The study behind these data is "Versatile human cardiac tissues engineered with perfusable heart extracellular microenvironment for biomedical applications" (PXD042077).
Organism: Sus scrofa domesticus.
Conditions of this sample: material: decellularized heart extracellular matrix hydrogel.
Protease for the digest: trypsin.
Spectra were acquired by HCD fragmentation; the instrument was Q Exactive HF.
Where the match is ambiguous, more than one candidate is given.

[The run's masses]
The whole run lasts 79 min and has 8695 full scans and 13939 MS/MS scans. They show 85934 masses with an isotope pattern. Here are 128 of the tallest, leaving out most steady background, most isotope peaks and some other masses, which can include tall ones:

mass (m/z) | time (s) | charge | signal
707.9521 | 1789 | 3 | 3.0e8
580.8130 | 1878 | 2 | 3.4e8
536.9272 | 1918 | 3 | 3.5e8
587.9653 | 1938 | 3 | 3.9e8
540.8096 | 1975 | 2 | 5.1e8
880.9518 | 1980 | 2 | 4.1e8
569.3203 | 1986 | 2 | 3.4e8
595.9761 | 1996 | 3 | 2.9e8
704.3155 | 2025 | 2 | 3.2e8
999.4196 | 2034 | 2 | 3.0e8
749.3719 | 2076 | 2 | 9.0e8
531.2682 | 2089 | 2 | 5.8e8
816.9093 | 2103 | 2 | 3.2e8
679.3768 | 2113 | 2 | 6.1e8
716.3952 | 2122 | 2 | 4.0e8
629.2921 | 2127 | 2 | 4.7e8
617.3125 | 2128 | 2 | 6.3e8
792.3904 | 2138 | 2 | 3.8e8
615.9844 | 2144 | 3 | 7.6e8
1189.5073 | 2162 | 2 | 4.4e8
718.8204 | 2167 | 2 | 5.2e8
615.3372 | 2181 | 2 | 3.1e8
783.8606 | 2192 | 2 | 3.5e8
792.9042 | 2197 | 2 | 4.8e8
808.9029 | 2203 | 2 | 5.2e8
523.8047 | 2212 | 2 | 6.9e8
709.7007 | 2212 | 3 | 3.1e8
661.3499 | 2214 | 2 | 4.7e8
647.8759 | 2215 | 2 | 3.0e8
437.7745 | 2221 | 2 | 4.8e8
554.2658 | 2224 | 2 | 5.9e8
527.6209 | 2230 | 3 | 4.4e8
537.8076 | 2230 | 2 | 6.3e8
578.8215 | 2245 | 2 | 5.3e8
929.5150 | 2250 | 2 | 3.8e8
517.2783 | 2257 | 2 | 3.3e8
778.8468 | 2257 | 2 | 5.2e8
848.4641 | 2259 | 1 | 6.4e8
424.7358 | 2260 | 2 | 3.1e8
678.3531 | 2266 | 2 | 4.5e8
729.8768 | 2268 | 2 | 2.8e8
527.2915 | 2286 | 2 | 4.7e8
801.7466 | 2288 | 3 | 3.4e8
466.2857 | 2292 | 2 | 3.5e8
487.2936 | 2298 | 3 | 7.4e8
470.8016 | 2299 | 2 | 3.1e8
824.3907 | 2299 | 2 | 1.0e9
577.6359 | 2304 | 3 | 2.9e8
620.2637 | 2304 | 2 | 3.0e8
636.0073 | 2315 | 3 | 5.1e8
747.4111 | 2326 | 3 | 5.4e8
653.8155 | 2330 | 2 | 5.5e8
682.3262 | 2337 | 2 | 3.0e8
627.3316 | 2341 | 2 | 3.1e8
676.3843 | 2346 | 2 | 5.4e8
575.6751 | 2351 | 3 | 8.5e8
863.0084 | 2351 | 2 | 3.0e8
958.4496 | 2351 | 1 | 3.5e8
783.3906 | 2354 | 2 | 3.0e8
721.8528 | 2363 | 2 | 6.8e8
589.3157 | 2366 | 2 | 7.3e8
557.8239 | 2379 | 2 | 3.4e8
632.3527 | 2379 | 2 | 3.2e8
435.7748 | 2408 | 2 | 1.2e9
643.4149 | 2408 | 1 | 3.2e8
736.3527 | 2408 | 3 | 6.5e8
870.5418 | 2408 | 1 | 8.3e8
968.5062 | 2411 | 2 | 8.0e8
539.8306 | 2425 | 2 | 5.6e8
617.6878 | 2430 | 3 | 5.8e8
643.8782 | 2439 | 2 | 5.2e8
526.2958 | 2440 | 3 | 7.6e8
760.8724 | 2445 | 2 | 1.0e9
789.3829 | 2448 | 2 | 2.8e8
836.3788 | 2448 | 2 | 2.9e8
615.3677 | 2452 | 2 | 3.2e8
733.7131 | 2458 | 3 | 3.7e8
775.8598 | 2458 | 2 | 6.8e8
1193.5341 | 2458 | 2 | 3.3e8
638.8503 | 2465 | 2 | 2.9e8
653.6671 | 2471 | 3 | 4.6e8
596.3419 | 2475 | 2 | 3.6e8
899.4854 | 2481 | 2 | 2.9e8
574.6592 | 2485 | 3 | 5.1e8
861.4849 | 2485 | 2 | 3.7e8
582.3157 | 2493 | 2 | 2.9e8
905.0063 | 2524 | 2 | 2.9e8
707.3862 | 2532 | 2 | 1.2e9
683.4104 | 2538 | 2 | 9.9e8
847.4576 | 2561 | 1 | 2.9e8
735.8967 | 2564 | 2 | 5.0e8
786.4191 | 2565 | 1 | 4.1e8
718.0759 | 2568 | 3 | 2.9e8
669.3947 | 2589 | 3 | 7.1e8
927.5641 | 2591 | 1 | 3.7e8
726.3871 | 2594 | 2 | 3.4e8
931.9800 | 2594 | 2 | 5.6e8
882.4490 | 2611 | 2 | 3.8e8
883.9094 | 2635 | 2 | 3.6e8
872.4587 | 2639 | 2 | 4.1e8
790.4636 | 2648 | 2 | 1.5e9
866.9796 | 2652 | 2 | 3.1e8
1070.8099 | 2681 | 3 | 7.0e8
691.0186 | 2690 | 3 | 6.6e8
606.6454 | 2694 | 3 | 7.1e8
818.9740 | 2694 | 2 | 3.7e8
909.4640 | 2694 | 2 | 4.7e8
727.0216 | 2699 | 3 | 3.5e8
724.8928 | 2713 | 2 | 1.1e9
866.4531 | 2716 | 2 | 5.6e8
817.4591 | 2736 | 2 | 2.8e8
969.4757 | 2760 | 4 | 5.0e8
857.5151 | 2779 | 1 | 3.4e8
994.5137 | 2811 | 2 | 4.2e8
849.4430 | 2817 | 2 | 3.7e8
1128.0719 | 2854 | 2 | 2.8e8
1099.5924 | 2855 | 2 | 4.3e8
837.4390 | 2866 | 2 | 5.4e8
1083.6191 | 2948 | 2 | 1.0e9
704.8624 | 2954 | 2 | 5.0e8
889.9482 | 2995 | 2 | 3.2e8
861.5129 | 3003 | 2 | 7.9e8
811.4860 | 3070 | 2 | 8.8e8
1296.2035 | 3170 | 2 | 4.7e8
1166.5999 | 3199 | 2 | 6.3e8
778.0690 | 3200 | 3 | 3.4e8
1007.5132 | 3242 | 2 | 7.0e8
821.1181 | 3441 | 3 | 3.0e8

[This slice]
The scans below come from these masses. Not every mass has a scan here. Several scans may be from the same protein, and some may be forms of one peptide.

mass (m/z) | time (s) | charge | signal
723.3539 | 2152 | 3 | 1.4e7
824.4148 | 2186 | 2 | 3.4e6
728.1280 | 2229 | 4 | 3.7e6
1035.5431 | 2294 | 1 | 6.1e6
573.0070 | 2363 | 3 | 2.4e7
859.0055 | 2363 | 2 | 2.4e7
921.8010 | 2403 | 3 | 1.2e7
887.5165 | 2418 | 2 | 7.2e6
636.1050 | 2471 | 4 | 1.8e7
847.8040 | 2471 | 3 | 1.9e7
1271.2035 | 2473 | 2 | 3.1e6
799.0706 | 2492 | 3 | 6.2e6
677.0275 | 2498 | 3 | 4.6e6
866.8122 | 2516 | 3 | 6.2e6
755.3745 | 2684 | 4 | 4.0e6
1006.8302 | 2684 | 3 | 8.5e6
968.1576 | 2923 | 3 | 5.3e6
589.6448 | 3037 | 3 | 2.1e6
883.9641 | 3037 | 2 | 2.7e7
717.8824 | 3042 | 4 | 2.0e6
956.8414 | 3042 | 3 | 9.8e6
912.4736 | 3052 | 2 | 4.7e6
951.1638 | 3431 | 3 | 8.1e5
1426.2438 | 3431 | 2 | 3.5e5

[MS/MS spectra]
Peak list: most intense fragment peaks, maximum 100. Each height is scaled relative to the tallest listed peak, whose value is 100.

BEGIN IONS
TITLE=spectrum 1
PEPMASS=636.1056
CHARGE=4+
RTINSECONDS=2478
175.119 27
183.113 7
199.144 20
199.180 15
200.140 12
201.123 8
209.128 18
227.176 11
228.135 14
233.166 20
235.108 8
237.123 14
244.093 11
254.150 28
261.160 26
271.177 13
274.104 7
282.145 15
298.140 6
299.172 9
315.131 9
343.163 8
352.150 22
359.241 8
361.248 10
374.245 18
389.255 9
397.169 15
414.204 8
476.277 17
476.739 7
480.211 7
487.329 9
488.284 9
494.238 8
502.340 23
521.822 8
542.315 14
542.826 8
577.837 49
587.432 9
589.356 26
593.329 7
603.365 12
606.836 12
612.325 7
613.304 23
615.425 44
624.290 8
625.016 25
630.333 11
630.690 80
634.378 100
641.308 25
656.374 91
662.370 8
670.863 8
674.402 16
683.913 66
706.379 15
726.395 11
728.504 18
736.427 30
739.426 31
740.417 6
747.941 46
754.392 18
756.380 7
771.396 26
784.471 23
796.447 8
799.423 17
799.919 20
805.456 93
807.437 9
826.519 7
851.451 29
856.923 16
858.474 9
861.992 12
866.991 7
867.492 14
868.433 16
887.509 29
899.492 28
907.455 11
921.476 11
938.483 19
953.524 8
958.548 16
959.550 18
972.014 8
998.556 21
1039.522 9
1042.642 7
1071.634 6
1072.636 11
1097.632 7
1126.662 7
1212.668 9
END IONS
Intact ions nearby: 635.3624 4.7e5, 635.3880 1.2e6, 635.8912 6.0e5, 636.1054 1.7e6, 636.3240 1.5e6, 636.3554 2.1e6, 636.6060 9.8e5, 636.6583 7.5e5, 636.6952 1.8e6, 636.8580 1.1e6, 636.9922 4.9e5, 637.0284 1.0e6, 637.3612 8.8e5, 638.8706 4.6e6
Best hit: KFLILITDGEAQDVVKDPAEALR [very high, 99%]
From: Collagen type VI alpha 6 chain (COL6A6, A0A8D1BDC1)
Fragment matches:
175.119  y1
271.177  y2-NH3
274.104  internal TDG
298.140  internal PAE
315.131  internal AQD
343.163  internal QDV
359.241  y3
374.245  internal FLI
389.255  b3
487.329  internal FLIL
488.284  y4
502.340  b4
587.432  a5
606.836  y11^2+
615.425  b5
656.374  y6
670.863  y12^2+
706.379  y13^2+
728.504  b6
771.396  y7
799.423  y15^2+
799.919  y15^2+ isotope
856.923  y16^2+
899.492  y8
907.455  y17^2+
998.556  y9
1097.632  y10
1212.668  y11
Apparently also in the isolation window: LNEHFLNTSDFLDTIK, 3+, precursor 636.33. Ions: b2 228.135, b4 494.238, y5 589.356, b5 641.308, y6 736.427, b6 754.392, y7 851.451, b7 868.433, y8 938.483

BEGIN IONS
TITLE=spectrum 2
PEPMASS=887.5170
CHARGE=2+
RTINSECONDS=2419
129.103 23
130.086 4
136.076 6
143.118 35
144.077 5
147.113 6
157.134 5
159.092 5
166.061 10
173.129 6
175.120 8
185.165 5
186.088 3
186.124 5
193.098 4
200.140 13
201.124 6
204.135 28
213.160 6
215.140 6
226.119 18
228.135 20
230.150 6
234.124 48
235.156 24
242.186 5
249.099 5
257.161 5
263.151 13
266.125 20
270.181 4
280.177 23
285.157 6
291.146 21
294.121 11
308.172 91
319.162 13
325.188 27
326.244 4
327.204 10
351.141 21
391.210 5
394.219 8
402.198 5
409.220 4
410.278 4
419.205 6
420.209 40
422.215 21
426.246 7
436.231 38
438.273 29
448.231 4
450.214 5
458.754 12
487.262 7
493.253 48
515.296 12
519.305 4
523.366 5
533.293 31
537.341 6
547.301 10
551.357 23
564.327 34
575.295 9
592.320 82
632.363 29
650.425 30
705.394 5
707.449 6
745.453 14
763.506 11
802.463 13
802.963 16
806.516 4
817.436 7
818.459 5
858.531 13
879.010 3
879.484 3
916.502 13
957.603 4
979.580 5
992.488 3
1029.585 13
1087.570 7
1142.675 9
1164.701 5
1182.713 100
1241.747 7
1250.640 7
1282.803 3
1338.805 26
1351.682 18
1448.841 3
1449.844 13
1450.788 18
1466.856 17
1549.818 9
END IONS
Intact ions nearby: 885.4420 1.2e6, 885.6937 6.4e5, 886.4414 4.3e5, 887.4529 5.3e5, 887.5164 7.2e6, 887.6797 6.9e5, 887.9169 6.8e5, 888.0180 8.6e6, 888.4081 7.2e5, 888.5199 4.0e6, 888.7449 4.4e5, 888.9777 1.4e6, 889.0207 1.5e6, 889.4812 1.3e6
Best hit: [+57.0215]-LHQGVPQVLIVITDGK [moderate, 70%] / LH[+57.0215]QGVPQVLIVITDGK [very low, 10%] / another sequence or form [very low, 20%]
The site of the modification is ambiguous.
From: Collagen type VI alpha 6 chain (COL6A6, A0A8D1BDC1), if the peptide is right
Fragment matches (first sequence):
129.103  y1-H2O
130.086  y1-NH3
143.118  a1
147.113  y1
185.165  internal VL-CO
186.088  internal QG
186.124  y2-H2O
200.140  internal QV-CO
204.135  y2
213.160  internal VL
215.140  internal IT
226.119  internal PQ
228.135  internal QV
266.125  internal HQ
280.177  a2
285.157  internal QGV
308.172  b2
319.162  y3
325.188  internal VPQ
326.244  internal VLI
402.198  y4-H2O
419.205  b3-NH3
420.209  y4
422.215  internal HQGV
436.231  b3
438.273  internal PQVL
458.754  b8^2+
493.253  b4
515.296  b9^2+
533.293  y5
551.357  internal PQVLI
564.327  a5
575.295  b5-NH3
592.320  b5
632.363  y6
650.425  internal PQVLIV
745.453  y7
802.463  y15^2+
802.963  y15^2+ isotope
817.436  b7
858.531  y8
879.010  prec-NH3^2+
916.502  b8
957.603  y9
1029.585  b9
1142.675  b10
1164.701  y11-H2O
1182.713  y11
1241.747  b11
1338.805  y13
1448.841  y14-H2O
1449.844  y14-NH3
1466.856  y14

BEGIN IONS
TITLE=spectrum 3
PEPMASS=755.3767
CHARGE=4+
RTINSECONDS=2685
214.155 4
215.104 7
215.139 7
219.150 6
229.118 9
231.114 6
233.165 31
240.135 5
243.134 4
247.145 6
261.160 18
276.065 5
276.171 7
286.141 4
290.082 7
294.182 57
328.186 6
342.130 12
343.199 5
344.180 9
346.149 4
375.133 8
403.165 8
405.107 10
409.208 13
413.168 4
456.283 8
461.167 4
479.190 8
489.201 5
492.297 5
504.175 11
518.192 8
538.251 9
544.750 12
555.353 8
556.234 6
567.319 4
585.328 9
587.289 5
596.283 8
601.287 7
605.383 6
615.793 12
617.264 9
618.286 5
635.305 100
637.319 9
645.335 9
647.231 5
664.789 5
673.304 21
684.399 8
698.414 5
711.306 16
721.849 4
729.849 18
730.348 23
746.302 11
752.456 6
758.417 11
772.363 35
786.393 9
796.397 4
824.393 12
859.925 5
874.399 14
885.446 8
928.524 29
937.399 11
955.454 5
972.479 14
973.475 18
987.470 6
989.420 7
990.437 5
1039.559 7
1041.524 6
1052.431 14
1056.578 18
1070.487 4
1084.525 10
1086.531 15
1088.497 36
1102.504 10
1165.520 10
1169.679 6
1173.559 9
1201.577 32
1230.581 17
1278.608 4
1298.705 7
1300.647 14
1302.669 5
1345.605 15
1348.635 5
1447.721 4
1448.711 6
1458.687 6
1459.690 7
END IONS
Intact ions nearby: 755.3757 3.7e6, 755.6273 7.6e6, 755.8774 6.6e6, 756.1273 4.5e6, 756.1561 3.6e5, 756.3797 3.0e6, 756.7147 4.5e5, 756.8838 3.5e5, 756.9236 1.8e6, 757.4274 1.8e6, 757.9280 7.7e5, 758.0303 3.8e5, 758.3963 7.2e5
Best hit: VDC[+57.0215]EIEKVDLVFLLDGSNSIHPEDFK [very high, 99%]
From: Collagen type VI alpha 6 chain (COL6A6, A0A8D1BDC1)
Fragment matches:
215.104  b2
215.139  internal EI-CO
219.150  internal VF-CO
229.118  internal DL
233.165  internal FL-CO
243.134  internal EI
247.145  internal VF
261.160  internal FL
276.065  internal DC[+57.0215]
276.171  y2-H2O
286.141  internal LDG
290.082  internal C[+57.0215]E
294.182  y2
328.186  internal VDL
342.130  internal PED
343.199  internal KVD
375.133  b3
403.165  internal C[+57.0215]EI
405.107  internal DC[+57.0215]E
409.208  y3
456.283  internal KVDL
479.190  internal HPED
489.201  internal PEDF
504.175  b4
518.192  internal DC[+57.0215]EI
538.251  y4
544.750  b9^2+
587.289  y10^2+
601.287  b10^2+
615.793  y11^2+
617.264  b5
618.286  y5-NH3
635.305  y5
664.789  y12-NH3^2+
673.304  y12^2+
729.849  y13^2+
730.348  y13^2+ isotope
746.302  b6
772.363  y6
786.393  y14^2+
859.925  y15^2+
874.399  b7
885.446  y7
955.454  b8-H2O
972.479  y8
973.475  b8
1070.487  b9-H2O
1086.531  y9
1088.497  b9
1173.559  y10
1201.577  b10
1230.581  y11
1300.647  b11
1345.605  y12
1447.721  b12
1458.687  y13
1459.690  y13 isotope

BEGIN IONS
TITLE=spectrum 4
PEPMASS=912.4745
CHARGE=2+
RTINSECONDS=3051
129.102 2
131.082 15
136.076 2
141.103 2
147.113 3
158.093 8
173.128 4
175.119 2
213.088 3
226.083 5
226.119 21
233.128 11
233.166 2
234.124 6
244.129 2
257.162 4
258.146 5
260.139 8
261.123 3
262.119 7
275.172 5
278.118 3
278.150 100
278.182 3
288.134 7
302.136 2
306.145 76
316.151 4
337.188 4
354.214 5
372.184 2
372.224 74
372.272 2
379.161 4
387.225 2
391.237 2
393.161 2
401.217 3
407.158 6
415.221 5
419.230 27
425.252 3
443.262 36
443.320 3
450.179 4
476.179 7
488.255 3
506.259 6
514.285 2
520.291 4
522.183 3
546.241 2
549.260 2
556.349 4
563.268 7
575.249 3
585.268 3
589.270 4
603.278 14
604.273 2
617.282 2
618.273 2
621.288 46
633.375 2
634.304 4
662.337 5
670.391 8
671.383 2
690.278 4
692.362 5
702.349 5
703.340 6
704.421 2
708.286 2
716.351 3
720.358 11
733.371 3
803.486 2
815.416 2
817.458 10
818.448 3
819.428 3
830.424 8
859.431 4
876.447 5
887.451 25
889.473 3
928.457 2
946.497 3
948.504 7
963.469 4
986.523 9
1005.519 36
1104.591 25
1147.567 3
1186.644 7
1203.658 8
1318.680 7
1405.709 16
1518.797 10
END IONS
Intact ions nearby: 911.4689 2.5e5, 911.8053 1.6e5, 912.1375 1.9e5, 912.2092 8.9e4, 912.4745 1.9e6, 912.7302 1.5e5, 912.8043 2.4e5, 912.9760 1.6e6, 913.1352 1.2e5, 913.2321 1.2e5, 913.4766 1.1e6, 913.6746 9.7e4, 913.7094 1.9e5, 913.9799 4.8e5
Best hit: [+57.0215]-TFLSDVVGMFNIAPQK [moderate, 70%] / another sequence or form [very low, 30%]
From: Collagen type VI alpha 6 chain (COL6A6, A0A8D1BDC1), if the peptide is right
Fragment matches:
129.102  y1-H2O
131.082  a1
147.113  y1
226.119  internal PQ
234.124  internal FN-CO
257.162  y2-H2O
258.146  y2-NH3
262.119  internal FN
275.172  y2
278.150  a2
288.134  b2-H2O
302.136  internal SDV
306.145  b2
316.151  internal LSD
354.214  y3-H2O
372.224  y3
391.237  a3
393.161  internal MFN
401.217  b3-H2O
415.221  internal LSDV
419.230  b3
425.252  y4-H2O
443.262  y4
450.179  internal GMFN
488.255  b4-H2O
506.259  b4
556.349  y5
603.278  b5-H2O
621.288  b5
670.391  y6
692.362  a6
702.349  b6-H2O
720.358  b6
817.458  y7
819.428  b7
876.447  b8
948.504  y8
1005.519  y9
1104.591  y10
1203.658  y11
1318.680  y12
1405.709  y13
1518.797  y14

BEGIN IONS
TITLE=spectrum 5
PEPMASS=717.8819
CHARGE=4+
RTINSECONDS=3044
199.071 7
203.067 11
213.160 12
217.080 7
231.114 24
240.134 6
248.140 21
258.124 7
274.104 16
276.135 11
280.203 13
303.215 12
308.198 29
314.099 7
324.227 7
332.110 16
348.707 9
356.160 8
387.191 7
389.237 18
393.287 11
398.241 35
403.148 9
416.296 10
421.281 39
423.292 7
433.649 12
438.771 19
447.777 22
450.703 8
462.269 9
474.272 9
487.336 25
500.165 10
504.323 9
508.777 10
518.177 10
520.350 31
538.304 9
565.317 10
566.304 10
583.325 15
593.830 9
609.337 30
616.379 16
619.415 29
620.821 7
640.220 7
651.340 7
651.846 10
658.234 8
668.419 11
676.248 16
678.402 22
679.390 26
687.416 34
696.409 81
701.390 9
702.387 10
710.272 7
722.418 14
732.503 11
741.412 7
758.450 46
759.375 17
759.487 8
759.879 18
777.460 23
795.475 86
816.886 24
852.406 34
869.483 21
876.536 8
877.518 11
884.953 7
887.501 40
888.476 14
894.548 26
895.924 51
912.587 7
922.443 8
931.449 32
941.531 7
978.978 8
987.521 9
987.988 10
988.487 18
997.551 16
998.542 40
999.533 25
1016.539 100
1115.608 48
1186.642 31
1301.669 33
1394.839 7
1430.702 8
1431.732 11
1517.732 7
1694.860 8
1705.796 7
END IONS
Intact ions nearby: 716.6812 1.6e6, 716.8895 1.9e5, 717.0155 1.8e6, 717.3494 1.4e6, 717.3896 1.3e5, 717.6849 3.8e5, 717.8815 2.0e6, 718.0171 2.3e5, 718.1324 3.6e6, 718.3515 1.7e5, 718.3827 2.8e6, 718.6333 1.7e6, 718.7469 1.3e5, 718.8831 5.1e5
Best hit: QFPPILVVLASADSEDAVEEAAEALRK [very high, 99%]
From: Collagen type VI alpha 6 chain (COL6A6, A0A8D1BDC1)
Fragment matches:
199.071  internal SE-H2O
203.067  internal DS
213.160  internal LV
217.080  internal SE
248.140  a2
258.124  b2-H2O
274.104  internal SAD
276.135  b2
303.215  y2
308.198  internal PPI
314.099  internal DSE-H2O
324.227  internal PIL
332.110  internal DSE
356.160  b3-NH3
403.148  internal ADSE
416.296  y3
421.281  internal PPIL
487.336  y4
508.777  y9^2+
520.350  internal PPILV
565.317  b5-H2O
566.304  b5-NH3
583.325  b5
593.830  y11^2+
616.379  y5
619.415  internal PPILVV
651.340  y12^2+
651.846  y12^2+ isotope
668.419  a6
678.402  b6-H2O
679.390  b6-NH3
687.416  y6
696.409  b6
758.450  y7
759.375  y14^2+
759.879  y14^2+ isotope
777.460  b7-H2O
795.475  b7
816.886  y15^2+
852.406  y16^2+
869.483  y8-H2O
876.536  b8-H2O
877.518  b8-NH3
887.501  y8
894.548  b8
895.924  y17^2+
922.443  y18-H2O^2+
931.449  y18^2+
978.978  y19-H2O^2+
987.988  y19^2+
988.487  y19^2+ isotope
998.542  y9-H2O
1016.539  y9
1115.608  y10
1186.642  y11
1301.669  y12
1430.702  y13
1517.732  y14

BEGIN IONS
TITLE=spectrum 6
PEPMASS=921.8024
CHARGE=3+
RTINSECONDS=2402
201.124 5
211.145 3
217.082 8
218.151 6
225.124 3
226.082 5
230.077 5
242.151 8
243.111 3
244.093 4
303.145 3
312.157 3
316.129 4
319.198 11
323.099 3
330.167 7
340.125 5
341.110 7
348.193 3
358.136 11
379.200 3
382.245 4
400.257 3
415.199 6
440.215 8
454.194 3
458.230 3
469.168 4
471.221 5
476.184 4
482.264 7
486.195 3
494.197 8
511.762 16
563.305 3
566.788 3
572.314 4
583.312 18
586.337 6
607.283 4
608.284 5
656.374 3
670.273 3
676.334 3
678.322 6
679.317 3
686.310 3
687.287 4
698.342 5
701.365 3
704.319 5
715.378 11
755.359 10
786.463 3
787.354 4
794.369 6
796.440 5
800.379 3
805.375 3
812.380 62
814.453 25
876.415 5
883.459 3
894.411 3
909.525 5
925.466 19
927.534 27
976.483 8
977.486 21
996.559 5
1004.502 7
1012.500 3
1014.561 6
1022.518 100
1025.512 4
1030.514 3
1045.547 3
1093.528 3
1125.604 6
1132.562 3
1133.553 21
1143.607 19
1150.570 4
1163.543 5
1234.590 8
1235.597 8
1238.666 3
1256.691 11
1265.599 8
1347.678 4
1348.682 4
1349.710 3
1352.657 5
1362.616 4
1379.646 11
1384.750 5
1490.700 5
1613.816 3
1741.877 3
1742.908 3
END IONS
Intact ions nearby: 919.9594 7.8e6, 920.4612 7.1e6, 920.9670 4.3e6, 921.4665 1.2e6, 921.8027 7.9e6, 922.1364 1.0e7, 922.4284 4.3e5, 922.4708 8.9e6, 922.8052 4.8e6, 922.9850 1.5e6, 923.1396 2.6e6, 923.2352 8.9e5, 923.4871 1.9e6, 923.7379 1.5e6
Best hit: LGTKWEVISELQNDQPIGGDTYTAK [very high, 99%]
From: Collagen type VI alpha 6 chain (COL6A6, A0A8D1BDC1)
Fragment matches:
201.124  y2-NH3
211.145  internal PI
217.082  internal SE
218.151  y2
230.077  internal ND
242.151  internal LQ
243.111  internal QN
244.093  internal DQ
312.157  internal ISE-H2O
316.129  internal WE
319.198  y3
330.167  internal ISE
358.136  internal QND
382.245  b4-H2O
400.257  b4
415.199  internal WEV
440.215  internal PIGGD
471.221  internal LQND
482.264  y4
486.195  internal QNDQ
511.762  y10^2+
563.305  b10-H2O^2+
566.788  y11-H2O^2+
583.312  y5
586.337  b5
698.342  y6
715.378  b6
755.359  y7
794.369  y8-H2O
796.440  b7-H2O
812.380  y8
814.453  b7
909.525  b8-H2O
925.466  y9
927.534  b8
996.559  b9-H2O
1004.502  y10-H2O
1014.561  b9
1022.518  y10
1125.604  b10-H2O
1132.562  y11-H2O
1133.553  y11-NH3
1143.607  b10
1150.570  y11
1256.691  b11
1265.599  y12
1362.616  y13-NH3
1379.646  y13
1384.750  b12
1613.816  b14
1741.877  b15

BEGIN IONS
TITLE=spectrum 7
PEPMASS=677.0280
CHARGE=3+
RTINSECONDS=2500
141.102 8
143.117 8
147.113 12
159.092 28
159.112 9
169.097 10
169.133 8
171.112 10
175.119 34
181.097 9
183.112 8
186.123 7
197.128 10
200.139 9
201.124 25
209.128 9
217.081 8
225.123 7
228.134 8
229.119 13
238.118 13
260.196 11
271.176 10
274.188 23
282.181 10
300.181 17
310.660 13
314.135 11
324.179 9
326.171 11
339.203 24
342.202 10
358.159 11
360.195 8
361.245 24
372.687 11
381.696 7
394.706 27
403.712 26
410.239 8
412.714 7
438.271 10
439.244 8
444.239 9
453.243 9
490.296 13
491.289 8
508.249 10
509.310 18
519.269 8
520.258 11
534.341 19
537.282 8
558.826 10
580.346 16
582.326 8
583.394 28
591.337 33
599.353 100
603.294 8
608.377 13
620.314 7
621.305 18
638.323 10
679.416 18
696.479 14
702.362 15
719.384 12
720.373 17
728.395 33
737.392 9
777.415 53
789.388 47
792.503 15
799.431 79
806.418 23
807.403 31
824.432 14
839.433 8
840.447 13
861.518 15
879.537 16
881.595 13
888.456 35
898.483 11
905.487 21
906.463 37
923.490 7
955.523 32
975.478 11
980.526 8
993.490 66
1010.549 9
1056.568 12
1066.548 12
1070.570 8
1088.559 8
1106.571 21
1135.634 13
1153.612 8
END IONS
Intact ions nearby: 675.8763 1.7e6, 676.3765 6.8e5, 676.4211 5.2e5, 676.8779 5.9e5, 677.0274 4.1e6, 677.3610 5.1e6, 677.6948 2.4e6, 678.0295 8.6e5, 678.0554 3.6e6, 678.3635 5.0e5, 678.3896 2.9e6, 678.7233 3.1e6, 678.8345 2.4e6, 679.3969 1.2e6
Best hit: QITH[+57.0215]TVSVLSEWTETLK [moderate, 65%] / [+57.0215]-QITHTVSVLSEWTETLK [very low, 10%] / another sequence or form [very low, 25%]
The site of the modification is ambiguous.
From: Collagen type VI alpha 6 chain (COL6A6, A0A8D1BDC1), if the peptide is right
Fragment matches (first sequence):
147.113  y1
159.092  imm(W)
225.123  b2-NH3
260.196  y2
310.660  b5-H2O^2+
326.171  b3-NH3
360.195  b6-H2O^2+
361.245  y3
403.712  b7-H2O^2+
412.714  b7^2+
453.243  b8-H2O^2+
490.296  y4
519.269  b4-H2O
520.258  b4-NH3
537.282  b4
591.337  y5
620.314  b5-H2O
621.305  b5-NH3
638.323  b5
719.384  b6-H2O
720.373  b6-NH3
737.392  b6
777.415  y6
806.418  b7-H2O
807.403  b7-NH3
824.432  b7
888.456  y7-H2O
905.487  b8-H2O
906.463  y7
923.490  b8
975.478  y8-H2O
993.490  y8
1088.559  y9-H2O
1106.571  y9

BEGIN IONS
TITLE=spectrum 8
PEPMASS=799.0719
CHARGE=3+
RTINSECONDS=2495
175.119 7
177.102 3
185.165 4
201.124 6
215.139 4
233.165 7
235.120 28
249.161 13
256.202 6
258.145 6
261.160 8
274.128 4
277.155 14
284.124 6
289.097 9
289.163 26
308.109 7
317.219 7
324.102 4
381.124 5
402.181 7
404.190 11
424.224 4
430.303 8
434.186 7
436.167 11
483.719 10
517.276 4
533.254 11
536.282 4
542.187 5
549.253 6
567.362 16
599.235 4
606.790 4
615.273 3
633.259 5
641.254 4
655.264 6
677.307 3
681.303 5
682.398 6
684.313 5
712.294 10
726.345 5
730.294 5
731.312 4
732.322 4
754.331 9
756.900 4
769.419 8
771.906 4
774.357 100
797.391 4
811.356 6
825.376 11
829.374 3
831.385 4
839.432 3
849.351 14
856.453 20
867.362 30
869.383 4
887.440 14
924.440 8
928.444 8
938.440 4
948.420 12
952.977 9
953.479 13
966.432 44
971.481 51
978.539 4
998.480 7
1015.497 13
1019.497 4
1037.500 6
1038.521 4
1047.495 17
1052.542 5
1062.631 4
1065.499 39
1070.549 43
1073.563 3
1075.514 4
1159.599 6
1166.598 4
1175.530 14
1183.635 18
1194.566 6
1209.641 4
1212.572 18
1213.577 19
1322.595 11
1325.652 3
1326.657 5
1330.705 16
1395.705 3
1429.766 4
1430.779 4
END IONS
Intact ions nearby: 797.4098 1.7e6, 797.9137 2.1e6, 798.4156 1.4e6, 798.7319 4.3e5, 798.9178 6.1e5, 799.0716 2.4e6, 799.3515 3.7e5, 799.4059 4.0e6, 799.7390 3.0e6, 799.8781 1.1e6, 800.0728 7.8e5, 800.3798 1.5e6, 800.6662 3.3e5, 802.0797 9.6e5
Best hit: HPGPEYADVVFLVDSSDHLGIK [very high, 99%]
From: Collagen type VI alpha 6 chain (COL6A6, A0A8D1BDC1)
Fragment matches:
233.165  internal FL-CO
235.120  b2
261.160  internal FL
274.128  b3-H2O
284.124  internal GPE
317.219  y3
430.303  y4
434.186  b8^2+
483.719  b9^2+
533.254  b10^2+
567.362  y5
606.790  b11^2+
681.303  b6
769.419  y7
839.432  y8-NH3
849.351  b8-H2O
856.453  y8
867.362  b8
938.440  a9
948.420  b9-H2O
953.479  y9-H2O
966.432  b9
971.481  y9
1037.500  a10
1047.495  b10-H2O
1052.542  y19^2+
1065.499  b10
1070.549  y10
1166.598  y11-NH3
1183.635  y11
1194.566  b11-H2O
1212.572  b11
1213.577  b11 isotope
1325.652  b12
1326.657  b12 isotope
1330.705  y12
1429.766  y13
1430.779  y13 isotope

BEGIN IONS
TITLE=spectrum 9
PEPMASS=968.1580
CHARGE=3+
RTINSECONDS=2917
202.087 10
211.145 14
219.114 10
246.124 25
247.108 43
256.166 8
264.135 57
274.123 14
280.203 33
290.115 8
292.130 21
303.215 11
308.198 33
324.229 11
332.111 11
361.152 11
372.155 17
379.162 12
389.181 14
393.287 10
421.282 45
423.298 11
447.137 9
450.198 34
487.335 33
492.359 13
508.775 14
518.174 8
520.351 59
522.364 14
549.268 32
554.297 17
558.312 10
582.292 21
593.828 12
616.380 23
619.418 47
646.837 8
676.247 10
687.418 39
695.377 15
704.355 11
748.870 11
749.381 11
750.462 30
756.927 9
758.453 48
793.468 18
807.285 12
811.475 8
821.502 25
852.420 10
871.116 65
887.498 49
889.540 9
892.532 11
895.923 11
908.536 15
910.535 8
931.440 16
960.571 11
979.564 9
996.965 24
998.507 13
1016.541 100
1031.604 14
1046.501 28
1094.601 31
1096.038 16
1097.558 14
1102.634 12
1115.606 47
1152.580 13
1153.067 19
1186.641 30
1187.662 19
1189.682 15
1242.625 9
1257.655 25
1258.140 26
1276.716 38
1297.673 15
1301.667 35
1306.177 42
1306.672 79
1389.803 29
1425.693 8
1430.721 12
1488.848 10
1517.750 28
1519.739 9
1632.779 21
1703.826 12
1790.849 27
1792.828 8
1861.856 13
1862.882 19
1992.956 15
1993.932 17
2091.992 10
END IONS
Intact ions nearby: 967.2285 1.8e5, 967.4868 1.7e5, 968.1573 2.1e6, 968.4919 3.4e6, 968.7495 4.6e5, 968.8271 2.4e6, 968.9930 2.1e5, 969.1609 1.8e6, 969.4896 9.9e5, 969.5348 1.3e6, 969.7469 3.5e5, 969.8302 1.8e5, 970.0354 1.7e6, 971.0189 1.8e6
Best hit: QYPPILVVMASADSEDAVEEAAEALRK [very high, 99%]
From: a variant or close relative of Collagen type VI alpha 6 chain (COL6A6, A0A8D1BDC1)
Fragment matches:
211.145  internal PI
264.135  a2
274.123  b2-H2O
292.130  b2
303.215  y2
308.198  internal PPI
324.229  internal PIL
332.111  internal DSE
372.155  b3-NH3
389.181  b3
421.282  internal PPIL
423.298  internal PILV
447.137  internal DSED
487.335  y4
508.775  y9^2+
520.351  internal PPILV
522.364  internal PILVV
558.312  y10^2+
582.292  b5-NH3
593.828  y11^2+
616.380  y5
619.418  internal PPILVV
687.418  y6
695.377  b6-NH3
758.453  y7
793.468  b7-H2O
811.475  b7
852.420  y16^2+
871.116  y25^3+
887.498  y8
892.532  b8-H2O
895.923  y17^2+
910.535  b8
931.440  y18^2+
996.965  y19^2+
1016.541  y9
1046.501  y20^2+
1094.601  b10-H2O
1096.038  y21^2+
1115.606  y10
1152.580  y22^2+
1186.641  y11
1257.655  y24^2+
1297.673  y25-NH3^2+
1301.667  y12
1306.177  y25^2+
1306.672  y25^2+ isotope
1430.721  y13
1517.750  y14
1632.779  y15
1703.826  y16
1790.849  y17
2091.992  y20

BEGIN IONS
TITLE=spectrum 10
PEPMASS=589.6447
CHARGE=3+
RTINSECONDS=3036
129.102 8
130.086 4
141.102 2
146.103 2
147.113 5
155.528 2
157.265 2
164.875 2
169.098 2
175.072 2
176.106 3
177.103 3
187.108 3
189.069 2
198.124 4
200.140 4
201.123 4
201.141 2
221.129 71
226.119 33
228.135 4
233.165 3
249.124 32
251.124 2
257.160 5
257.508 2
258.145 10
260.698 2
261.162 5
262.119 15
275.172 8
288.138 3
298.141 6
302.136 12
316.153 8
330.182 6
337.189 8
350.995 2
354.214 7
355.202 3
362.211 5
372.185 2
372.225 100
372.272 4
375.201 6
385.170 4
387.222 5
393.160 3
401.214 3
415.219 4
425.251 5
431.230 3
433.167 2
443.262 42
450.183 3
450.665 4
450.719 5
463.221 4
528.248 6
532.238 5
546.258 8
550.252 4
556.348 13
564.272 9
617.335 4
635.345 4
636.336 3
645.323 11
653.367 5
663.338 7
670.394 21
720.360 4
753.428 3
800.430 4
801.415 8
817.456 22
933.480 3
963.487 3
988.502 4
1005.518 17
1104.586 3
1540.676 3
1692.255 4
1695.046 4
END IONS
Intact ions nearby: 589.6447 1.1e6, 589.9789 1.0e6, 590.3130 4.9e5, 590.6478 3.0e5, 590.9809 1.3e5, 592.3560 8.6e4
Best hit: TFLSDVVGMFNIAPQK [very high, 99%]
From: Collagen type VI alpha 6 chain (COL6A6, A0A8D1BDC1)
Fragment matches:
129.102  y1-H2O
130.086  y1-NH3
141.102  internal AP-CO
147.113  y1
169.098  internal AP
189.069  internal GM
198.124  internal PQ-CO
200.140  internal NI-CO
201.123  internal LS
221.129  a2
226.119  internal PQ
228.135  internal NI
233.165  internal FL-CO
249.124  b2
257.160  y2-H2O
258.145  y2-NH3
261.162  internal FL
262.119  internal FN
275.172  y2
288.138  internal VGM
298.141  internal LSD-H2O
302.136  internal SDV
316.153  internal LSD
354.214  y3-H2O
355.202  y3-NH3
362.211  b3
372.225  y3
375.201  internal FNI
393.160  internal MFN
415.219  internal LSDV
425.251  y4-H2O
431.230  b4-H2O
443.262  y4
450.183  internal GMFN
463.221  internal FLSD
546.258  b5-H2O
556.348  y5
564.272  b5
635.345  a6
645.323  b6-H2O
653.367  y6-NH3
663.338  b6
670.394  y6
800.430  y7-NH3
801.415  b8-H2O
817.456  y7
988.502  y9-NH3
1005.518  y9
1104.586  y10

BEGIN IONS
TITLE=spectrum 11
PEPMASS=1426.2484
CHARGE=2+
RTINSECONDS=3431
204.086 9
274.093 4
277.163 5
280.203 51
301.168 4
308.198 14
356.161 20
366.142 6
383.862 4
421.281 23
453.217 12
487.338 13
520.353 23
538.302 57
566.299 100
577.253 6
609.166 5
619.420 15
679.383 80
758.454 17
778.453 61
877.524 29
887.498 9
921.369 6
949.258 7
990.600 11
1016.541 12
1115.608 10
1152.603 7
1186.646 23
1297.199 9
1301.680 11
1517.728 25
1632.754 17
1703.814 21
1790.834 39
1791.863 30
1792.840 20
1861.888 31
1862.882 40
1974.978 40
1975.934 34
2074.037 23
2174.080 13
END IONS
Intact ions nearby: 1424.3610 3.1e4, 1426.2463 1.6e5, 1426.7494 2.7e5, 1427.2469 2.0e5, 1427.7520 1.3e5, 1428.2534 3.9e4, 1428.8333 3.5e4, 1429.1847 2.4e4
Relative to scan 5, this peptide measures about 17.02 Da lighter. Shared peaks include scan 5's y4, y7, y8, y9, y10, y11 and y12. Moved by the same mass: that scan's b5 to 566.299, b6 to 679.383, b7 to 778.453, b8 to 877.524.
Best hit: [-17.0265]-QFPPILVVLASADSEDAVEEAAEALRK [very high, 99%]
From: Collagen type VI alpha 6 chain (COL6A6, A0A8D1BDC1)
Fragment matches:
308.198  internal PPI
356.161  b3
421.281  internal PPIL
453.217  b4
487.338  y4
520.353  internal PPILV
538.302  a5
566.299  b5
619.420  internal PPILVV
679.383  b6
758.454  y7
778.453  b7
877.524  b8
887.498  y8
990.600  b9
1016.541  y9
1115.608  y10
1186.646  y11
1297.199  y25^2+
1301.680  y12
1703.814  y16
1790.834  y17
1861.888  y18
1862.882  y18 isotope
1974.978  y19
2074.037  y20

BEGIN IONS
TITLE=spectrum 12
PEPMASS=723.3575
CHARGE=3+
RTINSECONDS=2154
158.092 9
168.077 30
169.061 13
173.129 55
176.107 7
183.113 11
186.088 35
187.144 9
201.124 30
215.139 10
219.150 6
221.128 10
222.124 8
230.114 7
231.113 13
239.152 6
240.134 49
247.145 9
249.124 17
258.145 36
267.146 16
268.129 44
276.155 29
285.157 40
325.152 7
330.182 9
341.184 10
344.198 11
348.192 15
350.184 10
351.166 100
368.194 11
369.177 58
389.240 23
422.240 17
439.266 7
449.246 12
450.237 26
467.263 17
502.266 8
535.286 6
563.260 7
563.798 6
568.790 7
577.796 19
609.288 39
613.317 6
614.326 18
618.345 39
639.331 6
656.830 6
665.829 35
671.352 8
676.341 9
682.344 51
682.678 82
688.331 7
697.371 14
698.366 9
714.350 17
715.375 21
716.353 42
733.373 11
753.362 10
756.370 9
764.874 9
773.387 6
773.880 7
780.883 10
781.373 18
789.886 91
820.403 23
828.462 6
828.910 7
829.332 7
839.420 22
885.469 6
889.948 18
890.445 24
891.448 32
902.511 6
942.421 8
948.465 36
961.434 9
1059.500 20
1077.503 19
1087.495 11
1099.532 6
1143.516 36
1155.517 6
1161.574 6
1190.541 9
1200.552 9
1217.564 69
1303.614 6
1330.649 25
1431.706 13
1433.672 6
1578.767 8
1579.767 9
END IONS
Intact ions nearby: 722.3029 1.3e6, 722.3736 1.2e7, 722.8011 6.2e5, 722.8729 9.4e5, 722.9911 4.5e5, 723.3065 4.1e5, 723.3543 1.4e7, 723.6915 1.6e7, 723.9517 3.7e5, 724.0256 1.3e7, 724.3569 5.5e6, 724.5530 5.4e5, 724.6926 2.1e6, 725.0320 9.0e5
Best hit: unknown

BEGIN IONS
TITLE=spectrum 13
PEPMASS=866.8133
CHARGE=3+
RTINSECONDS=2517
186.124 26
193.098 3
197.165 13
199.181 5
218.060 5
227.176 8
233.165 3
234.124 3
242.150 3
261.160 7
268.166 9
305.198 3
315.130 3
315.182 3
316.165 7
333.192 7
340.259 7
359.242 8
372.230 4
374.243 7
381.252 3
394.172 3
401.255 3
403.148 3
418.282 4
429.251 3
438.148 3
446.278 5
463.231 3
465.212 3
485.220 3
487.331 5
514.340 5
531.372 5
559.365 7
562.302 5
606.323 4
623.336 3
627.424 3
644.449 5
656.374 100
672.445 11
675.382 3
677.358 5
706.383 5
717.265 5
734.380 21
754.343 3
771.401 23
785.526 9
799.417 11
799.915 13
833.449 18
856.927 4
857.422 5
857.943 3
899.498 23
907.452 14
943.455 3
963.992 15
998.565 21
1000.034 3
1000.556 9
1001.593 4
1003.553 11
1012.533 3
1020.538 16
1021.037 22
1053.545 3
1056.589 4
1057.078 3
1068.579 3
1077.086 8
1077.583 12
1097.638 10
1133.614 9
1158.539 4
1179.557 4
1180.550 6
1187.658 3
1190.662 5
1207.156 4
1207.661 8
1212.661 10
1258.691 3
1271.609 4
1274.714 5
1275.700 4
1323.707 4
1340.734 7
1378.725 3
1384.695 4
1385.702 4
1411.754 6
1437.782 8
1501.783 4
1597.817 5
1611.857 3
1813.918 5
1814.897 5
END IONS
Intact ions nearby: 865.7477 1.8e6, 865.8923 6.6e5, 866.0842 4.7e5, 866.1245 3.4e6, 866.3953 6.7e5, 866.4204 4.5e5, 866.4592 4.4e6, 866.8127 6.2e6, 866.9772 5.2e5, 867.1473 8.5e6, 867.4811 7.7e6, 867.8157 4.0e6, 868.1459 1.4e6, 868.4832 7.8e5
Against scan 1, this peptide measures about 57.02 Da heavier. Shared peaks include scan 1's y8, y9, y10, y11, y13^2+, y15^2+, y16^2+ and y17^2+. Shifted by that mass: that scan's b3 to 446.278, b4 to 559.365, b5 to 672.445, b6 to 785.526.
Best hit: [+57.0215]-KFLILITDGEAQDVVKDPAEALR [moderate, 80%] / K[+57.0215]FLILITDGEAQDVVKDPAEALR [very low, 10%]
The site of the modification is ambiguous.
From: Collagen type VI alpha 6 chain (COL6A6, A0A8D1BDC1)
Fragment matches (first sequence):
186.124  b1
199.181  internal LI-CO
227.176  internal LI
233.165  internal FL-CO
261.160  internal FL
305.198  a2
315.130  internal AQD
315.182  b2-H2O
316.165  b2-NH3
333.192  b2
340.259  internal LIL
359.242  y3
374.243  internal FLI
403.148  internal TDGE
418.282  a3
429.251  b3-NH3
446.278  b3
487.331  internal FLIL
559.365  b4
644.449  a5
656.374  y6
672.445  b5
706.383  y13^2+
771.401  y7
785.526  b6
799.417  y15^2+
799.915  y15^2+ isotope
856.927  y16^2+
857.422  y16^2+ isotope
899.498  y8
907.452  y17^2+
963.992  y18^2+
998.565  y9
1001.593  b8
1068.579  y20-NH3^2+
1077.086  y20^2+
1077.583  y20^2+ isotope
1097.638  y10
1133.614  y21^2+
1187.658  b10
1207.156  y22^2+
1207.661  y22^2+ isotope
1212.661  y11
1258.691  b11
1323.707  y12-NH3
1340.734  y12
1411.754  y13
1501.783  b13
1597.817  y15
1813.918  y17

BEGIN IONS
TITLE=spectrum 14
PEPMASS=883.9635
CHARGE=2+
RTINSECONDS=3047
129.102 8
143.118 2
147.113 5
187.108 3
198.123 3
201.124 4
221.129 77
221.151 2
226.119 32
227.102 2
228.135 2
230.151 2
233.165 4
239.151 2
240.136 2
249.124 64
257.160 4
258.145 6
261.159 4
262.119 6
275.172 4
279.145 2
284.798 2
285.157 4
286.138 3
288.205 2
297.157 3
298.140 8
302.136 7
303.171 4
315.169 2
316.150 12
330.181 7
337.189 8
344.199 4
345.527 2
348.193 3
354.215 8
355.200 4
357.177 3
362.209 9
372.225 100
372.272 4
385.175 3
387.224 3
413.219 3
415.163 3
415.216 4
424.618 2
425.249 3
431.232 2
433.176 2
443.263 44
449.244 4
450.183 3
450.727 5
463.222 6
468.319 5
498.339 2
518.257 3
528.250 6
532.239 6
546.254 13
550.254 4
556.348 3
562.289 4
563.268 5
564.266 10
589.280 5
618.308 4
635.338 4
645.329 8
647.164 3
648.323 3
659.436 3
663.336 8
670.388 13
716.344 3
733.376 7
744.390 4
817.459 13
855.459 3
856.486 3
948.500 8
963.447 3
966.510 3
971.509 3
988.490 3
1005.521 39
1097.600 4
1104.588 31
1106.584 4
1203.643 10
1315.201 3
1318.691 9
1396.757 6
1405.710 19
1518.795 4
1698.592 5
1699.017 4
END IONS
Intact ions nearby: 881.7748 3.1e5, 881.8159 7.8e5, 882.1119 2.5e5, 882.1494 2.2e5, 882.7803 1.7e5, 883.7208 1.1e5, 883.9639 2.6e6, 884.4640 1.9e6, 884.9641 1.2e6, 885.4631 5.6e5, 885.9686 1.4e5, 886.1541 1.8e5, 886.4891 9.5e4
Same neutral mass as scan 10, at another charge and at about the same time. The peaks in common include scan 10's y2, y3, y4, y5, y6, y7, y9 and y10.
Best hit: TFLSDVVGMFNIAPQK [very high, 99%]
From: Collagen type VI alpha 6 chain (COL6A6, A0A8D1BDC1)
Fragment matches:
129.102  y1-H2O
147.113  y1
198.123  internal PQ-CO
201.124  internal LS
221.129  a2
226.119  internal PQ
228.135  internal NI
233.165  internal FL-CO
249.124  b2
257.160  y2-H2O
258.145  y2-NH3
261.159  internal FL
262.119  internal FN
275.172  y2
297.157  internal APQ
298.140  internal LSD-H2O
302.136  internal SDV
316.150  internal LSD
330.181  internal FLS-H2O
344.199  b3-H2O
348.193  internal FLS
354.215  y3-H2O
355.200  y3-NH3
362.209  b3
372.225  y3
425.249  y4-H2O
431.232  b4-H2O
443.263  y4
449.244  b4
450.183  internal GMFN
463.222  internal FLSD
546.254  b5-H2O
556.348  y5
564.266  b5
635.338  a6
645.329  b6-H2O
663.336  b6
670.388  y6
744.390  b7-H2O
817.459  y7
948.500  y8
988.490  y9-NH3
1005.521  y9
1104.588  y10
1318.691  y12
1405.710  y13
1518.795  y14

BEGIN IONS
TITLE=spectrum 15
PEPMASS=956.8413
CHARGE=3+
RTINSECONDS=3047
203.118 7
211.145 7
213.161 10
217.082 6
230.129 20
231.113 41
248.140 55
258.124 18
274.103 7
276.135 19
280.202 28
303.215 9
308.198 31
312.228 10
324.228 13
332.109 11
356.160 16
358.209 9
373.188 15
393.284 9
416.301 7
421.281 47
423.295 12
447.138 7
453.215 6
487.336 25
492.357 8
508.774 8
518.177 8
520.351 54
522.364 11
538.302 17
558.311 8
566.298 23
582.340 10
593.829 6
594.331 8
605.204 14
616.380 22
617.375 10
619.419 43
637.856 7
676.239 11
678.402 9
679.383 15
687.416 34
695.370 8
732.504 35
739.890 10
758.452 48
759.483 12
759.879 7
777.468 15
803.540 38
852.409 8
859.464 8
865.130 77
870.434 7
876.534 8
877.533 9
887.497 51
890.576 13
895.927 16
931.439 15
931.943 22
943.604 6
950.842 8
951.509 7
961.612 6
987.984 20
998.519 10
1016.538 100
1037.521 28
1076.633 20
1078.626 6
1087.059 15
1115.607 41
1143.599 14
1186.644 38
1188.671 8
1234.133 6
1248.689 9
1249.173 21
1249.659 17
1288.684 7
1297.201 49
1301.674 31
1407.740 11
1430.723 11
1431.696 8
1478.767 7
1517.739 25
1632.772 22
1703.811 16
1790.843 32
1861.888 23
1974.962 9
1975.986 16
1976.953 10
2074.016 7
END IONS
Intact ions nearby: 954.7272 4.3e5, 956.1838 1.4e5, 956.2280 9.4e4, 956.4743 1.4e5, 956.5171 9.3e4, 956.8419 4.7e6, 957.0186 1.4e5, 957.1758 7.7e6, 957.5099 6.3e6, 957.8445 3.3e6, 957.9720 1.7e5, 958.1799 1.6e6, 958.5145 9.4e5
The same neutral mass as scan 5, in a different charge state and at about the same time. Shared peaks include that scan's y11^2+, y12, y13, y14, y16^2+, y17^2+, y18^2+ and y19^2+.
Best hit: QFPPILVVLASADSEDAVEEAAEALRK [very high, 99%]
From: Collagen type VI alpha 6 chain (COL6A6, A0A8D1BDC1)
Fragment matches:
211.145  internal PI
213.161  internal LV
217.082  internal SE
248.140  a2
258.124  b2-H2O
274.103  internal SAD
276.135  b2
303.215  y2
308.198  internal PPI
312.228  internal LVV
324.228  internal PIL
332.109  internal DSE
356.160  b3-NH3
373.188  b3
416.301  y3
421.281  internal PPIL
423.295  internal PILV
447.138  internal DSED
453.215  b4-NH3
487.336  y4
508.774  y9^2+
520.351  internal PPILV
522.364  internal PILVV
558.311  y10^2+
566.298  b5-NH3
593.829  y11^2+
594.331  y11^2+ isotope
616.380  y5
619.419  internal PPILVV
678.402  b6-H2O
679.383  b6-NH3
687.416  y6
758.452  y7
777.468  b7-H2O
852.409  y16^2+
865.130  y25^3+
876.534  b8-H2O
877.533  b8-H2O isotope
887.497  y8
895.927  y17^2+
931.439  y18^2+
931.943  y18^2+ isotope
950.842  prec-H2O^3+
987.984  y19^2+
998.519  y9-H2O
1016.538  y9
1037.521  y20^2+
1087.059  y21^2+
1115.607  y10
1143.599  y22^2+
1186.644  y11
1288.684  y25-NH3^2+
1297.201  y25^2+
1301.674  y12
1430.723  y13
1517.739  y14
1632.772  y15
1703.811  y16
1790.843  y17
1861.888  y18
1974.962  y19
2074.016  y20

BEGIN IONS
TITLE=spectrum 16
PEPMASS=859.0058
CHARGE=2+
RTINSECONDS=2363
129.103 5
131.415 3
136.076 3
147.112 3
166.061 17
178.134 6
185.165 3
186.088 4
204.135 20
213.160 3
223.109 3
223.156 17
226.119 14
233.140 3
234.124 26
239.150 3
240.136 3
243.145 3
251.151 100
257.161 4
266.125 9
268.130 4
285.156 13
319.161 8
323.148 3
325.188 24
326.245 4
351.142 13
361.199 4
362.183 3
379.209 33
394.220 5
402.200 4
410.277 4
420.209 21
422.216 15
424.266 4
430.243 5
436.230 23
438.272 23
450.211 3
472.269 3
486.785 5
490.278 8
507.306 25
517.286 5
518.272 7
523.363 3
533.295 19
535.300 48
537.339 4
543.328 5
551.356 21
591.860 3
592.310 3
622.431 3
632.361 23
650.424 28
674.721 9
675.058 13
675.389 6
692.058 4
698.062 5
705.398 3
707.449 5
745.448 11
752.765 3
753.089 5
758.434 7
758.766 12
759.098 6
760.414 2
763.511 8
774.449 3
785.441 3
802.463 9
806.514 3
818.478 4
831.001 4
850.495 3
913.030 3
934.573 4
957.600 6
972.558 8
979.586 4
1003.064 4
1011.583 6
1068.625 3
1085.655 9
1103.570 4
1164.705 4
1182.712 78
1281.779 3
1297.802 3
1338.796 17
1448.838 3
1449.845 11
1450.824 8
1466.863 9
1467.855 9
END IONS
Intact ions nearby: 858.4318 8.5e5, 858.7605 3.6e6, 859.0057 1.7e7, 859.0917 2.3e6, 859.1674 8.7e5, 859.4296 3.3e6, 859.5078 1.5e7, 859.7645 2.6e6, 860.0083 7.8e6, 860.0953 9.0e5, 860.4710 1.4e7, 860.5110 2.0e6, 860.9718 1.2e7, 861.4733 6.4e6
Best hit: LHQGVPQVLIVITDGK [very high, 99%]
From: Collagen type VI alpha 6 chain (COL6A6, A0A8D1BDC1)
Fragment matches:
129.103  y1-H2O
147.112  y1
185.165  internal VL-CO
186.088  internal QG
204.135  y2
213.160  internal VL
223.156  a2
226.119  internal PQ
233.140  b2-H2O
251.151  b2
266.125  internal HQ
285.156  internal QGV
319.161  y3
323.148  internal HQG
325.188  internal VPQ
326.245  internal VLI
361.199  b3-H2O
362.183  b3-NH3
379.209  b3
402.200  y4-H2O
420.209  y4
422.216  internal HQGV
430.243  b8^2+
436.230  b4
438.272  internal PQVL
486.785  b9^2+
507.306  a5
517.286  b5-H2O
518.272  b5-NH3
533.295  y5
535.300  b5
543.328  b10^2+
551.356  internal PQVLI
591.860  y11^2+
650.424  internal PQVLIV
745.448  y7
760.414  b7
802.463  y15^2+
850.495  prec-NH3^2+
957.600  y9
972.558  b9
1068.625  b10-NH3
1085.655  b10
1164.705  y11-H2O
1182.712  y11
1281.779  y12
1297.802  b12
1338.796  y13
1448.838  y14-H2O
1449.845  y14-NH3
1466.863  y14
1467.855  y14 isotope

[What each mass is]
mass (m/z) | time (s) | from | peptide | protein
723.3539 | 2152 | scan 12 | unknown | -
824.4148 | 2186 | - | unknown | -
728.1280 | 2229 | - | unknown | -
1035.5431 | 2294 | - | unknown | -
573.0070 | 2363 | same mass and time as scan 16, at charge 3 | LHQGVPQVLIVITDGK | COL6A6
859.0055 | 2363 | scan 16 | LHQGVPQVLIVITDGK | COL6A6
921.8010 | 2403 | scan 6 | LGTKWEVISELQNDQPIGGDTYTAK | COL6A6
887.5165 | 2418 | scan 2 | [+57.0215]-LHQGVPQVLIVITDGK (uncertain) | COL6A6, if the peptide is right
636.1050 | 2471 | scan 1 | KFLILITDGEAQDVVKDPAEALR | COL6A6
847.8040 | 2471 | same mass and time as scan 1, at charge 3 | KFLILITDGEAQDVVKDPAEALR | COL6A6
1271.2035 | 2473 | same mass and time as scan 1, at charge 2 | KFLILITDGEAQDVVKDPAEALR | COL6A6
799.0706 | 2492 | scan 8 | HPGPEYADVVFLVDSSDHLGIK | COL6A6
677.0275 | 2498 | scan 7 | QITH[+57.0215]TVSVLSEWTETLK (uncertain) | COL6A6, if the peptide is right
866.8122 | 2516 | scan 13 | [+57.0215]-KFLILITDGEAQDVVKDPAEALR (site uncertain) | COL6A6
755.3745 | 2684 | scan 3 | VDC[+57.0215]EIEKVDLVFLLDGSNSIHPEDFK | COL6A6
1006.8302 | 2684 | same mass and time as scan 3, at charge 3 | VDC[+57.0215]EIEKVDLVFLLDGSNSIHPEDFK | COL6A6
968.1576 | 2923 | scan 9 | QYPPILVVMASADSEDAVEEAAEALRK | a variant or close relative of COL6A6
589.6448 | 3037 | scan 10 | TFLSDVVGMFNIAPQK | COL6A6
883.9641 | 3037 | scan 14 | TFLSDVVGMFNIAPQK | COL6A6
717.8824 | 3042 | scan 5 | QFPPILVVLASADSEDAVEEAAEALRK | COL6A6
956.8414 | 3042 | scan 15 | QFPPILVVLASADSEDAVEEAAEALRK | COL6A6
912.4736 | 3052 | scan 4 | [+57.0215]-TFLSDVVGMFNIAPQK (uncertain) | COL6A6, if the peptide is right
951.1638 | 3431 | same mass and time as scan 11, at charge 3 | [-17.0265]-QFPPILVVLASADSEDAVEEAAEALRK | COL6A6
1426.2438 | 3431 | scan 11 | [-17.0265]-QFPPILVVLASADSEDAVEEAAEALRK | COL6A6

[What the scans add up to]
- Scans 1, 3, 5, 6, 8, 9, 10, 11, 13, 14, 15 and 16: 8 peptides of Collagen type VI alpha 6 chain (COL6A6, A0A8D1BDC1) or of its close relatives. Scans 2, 4 and 7 may belong here too.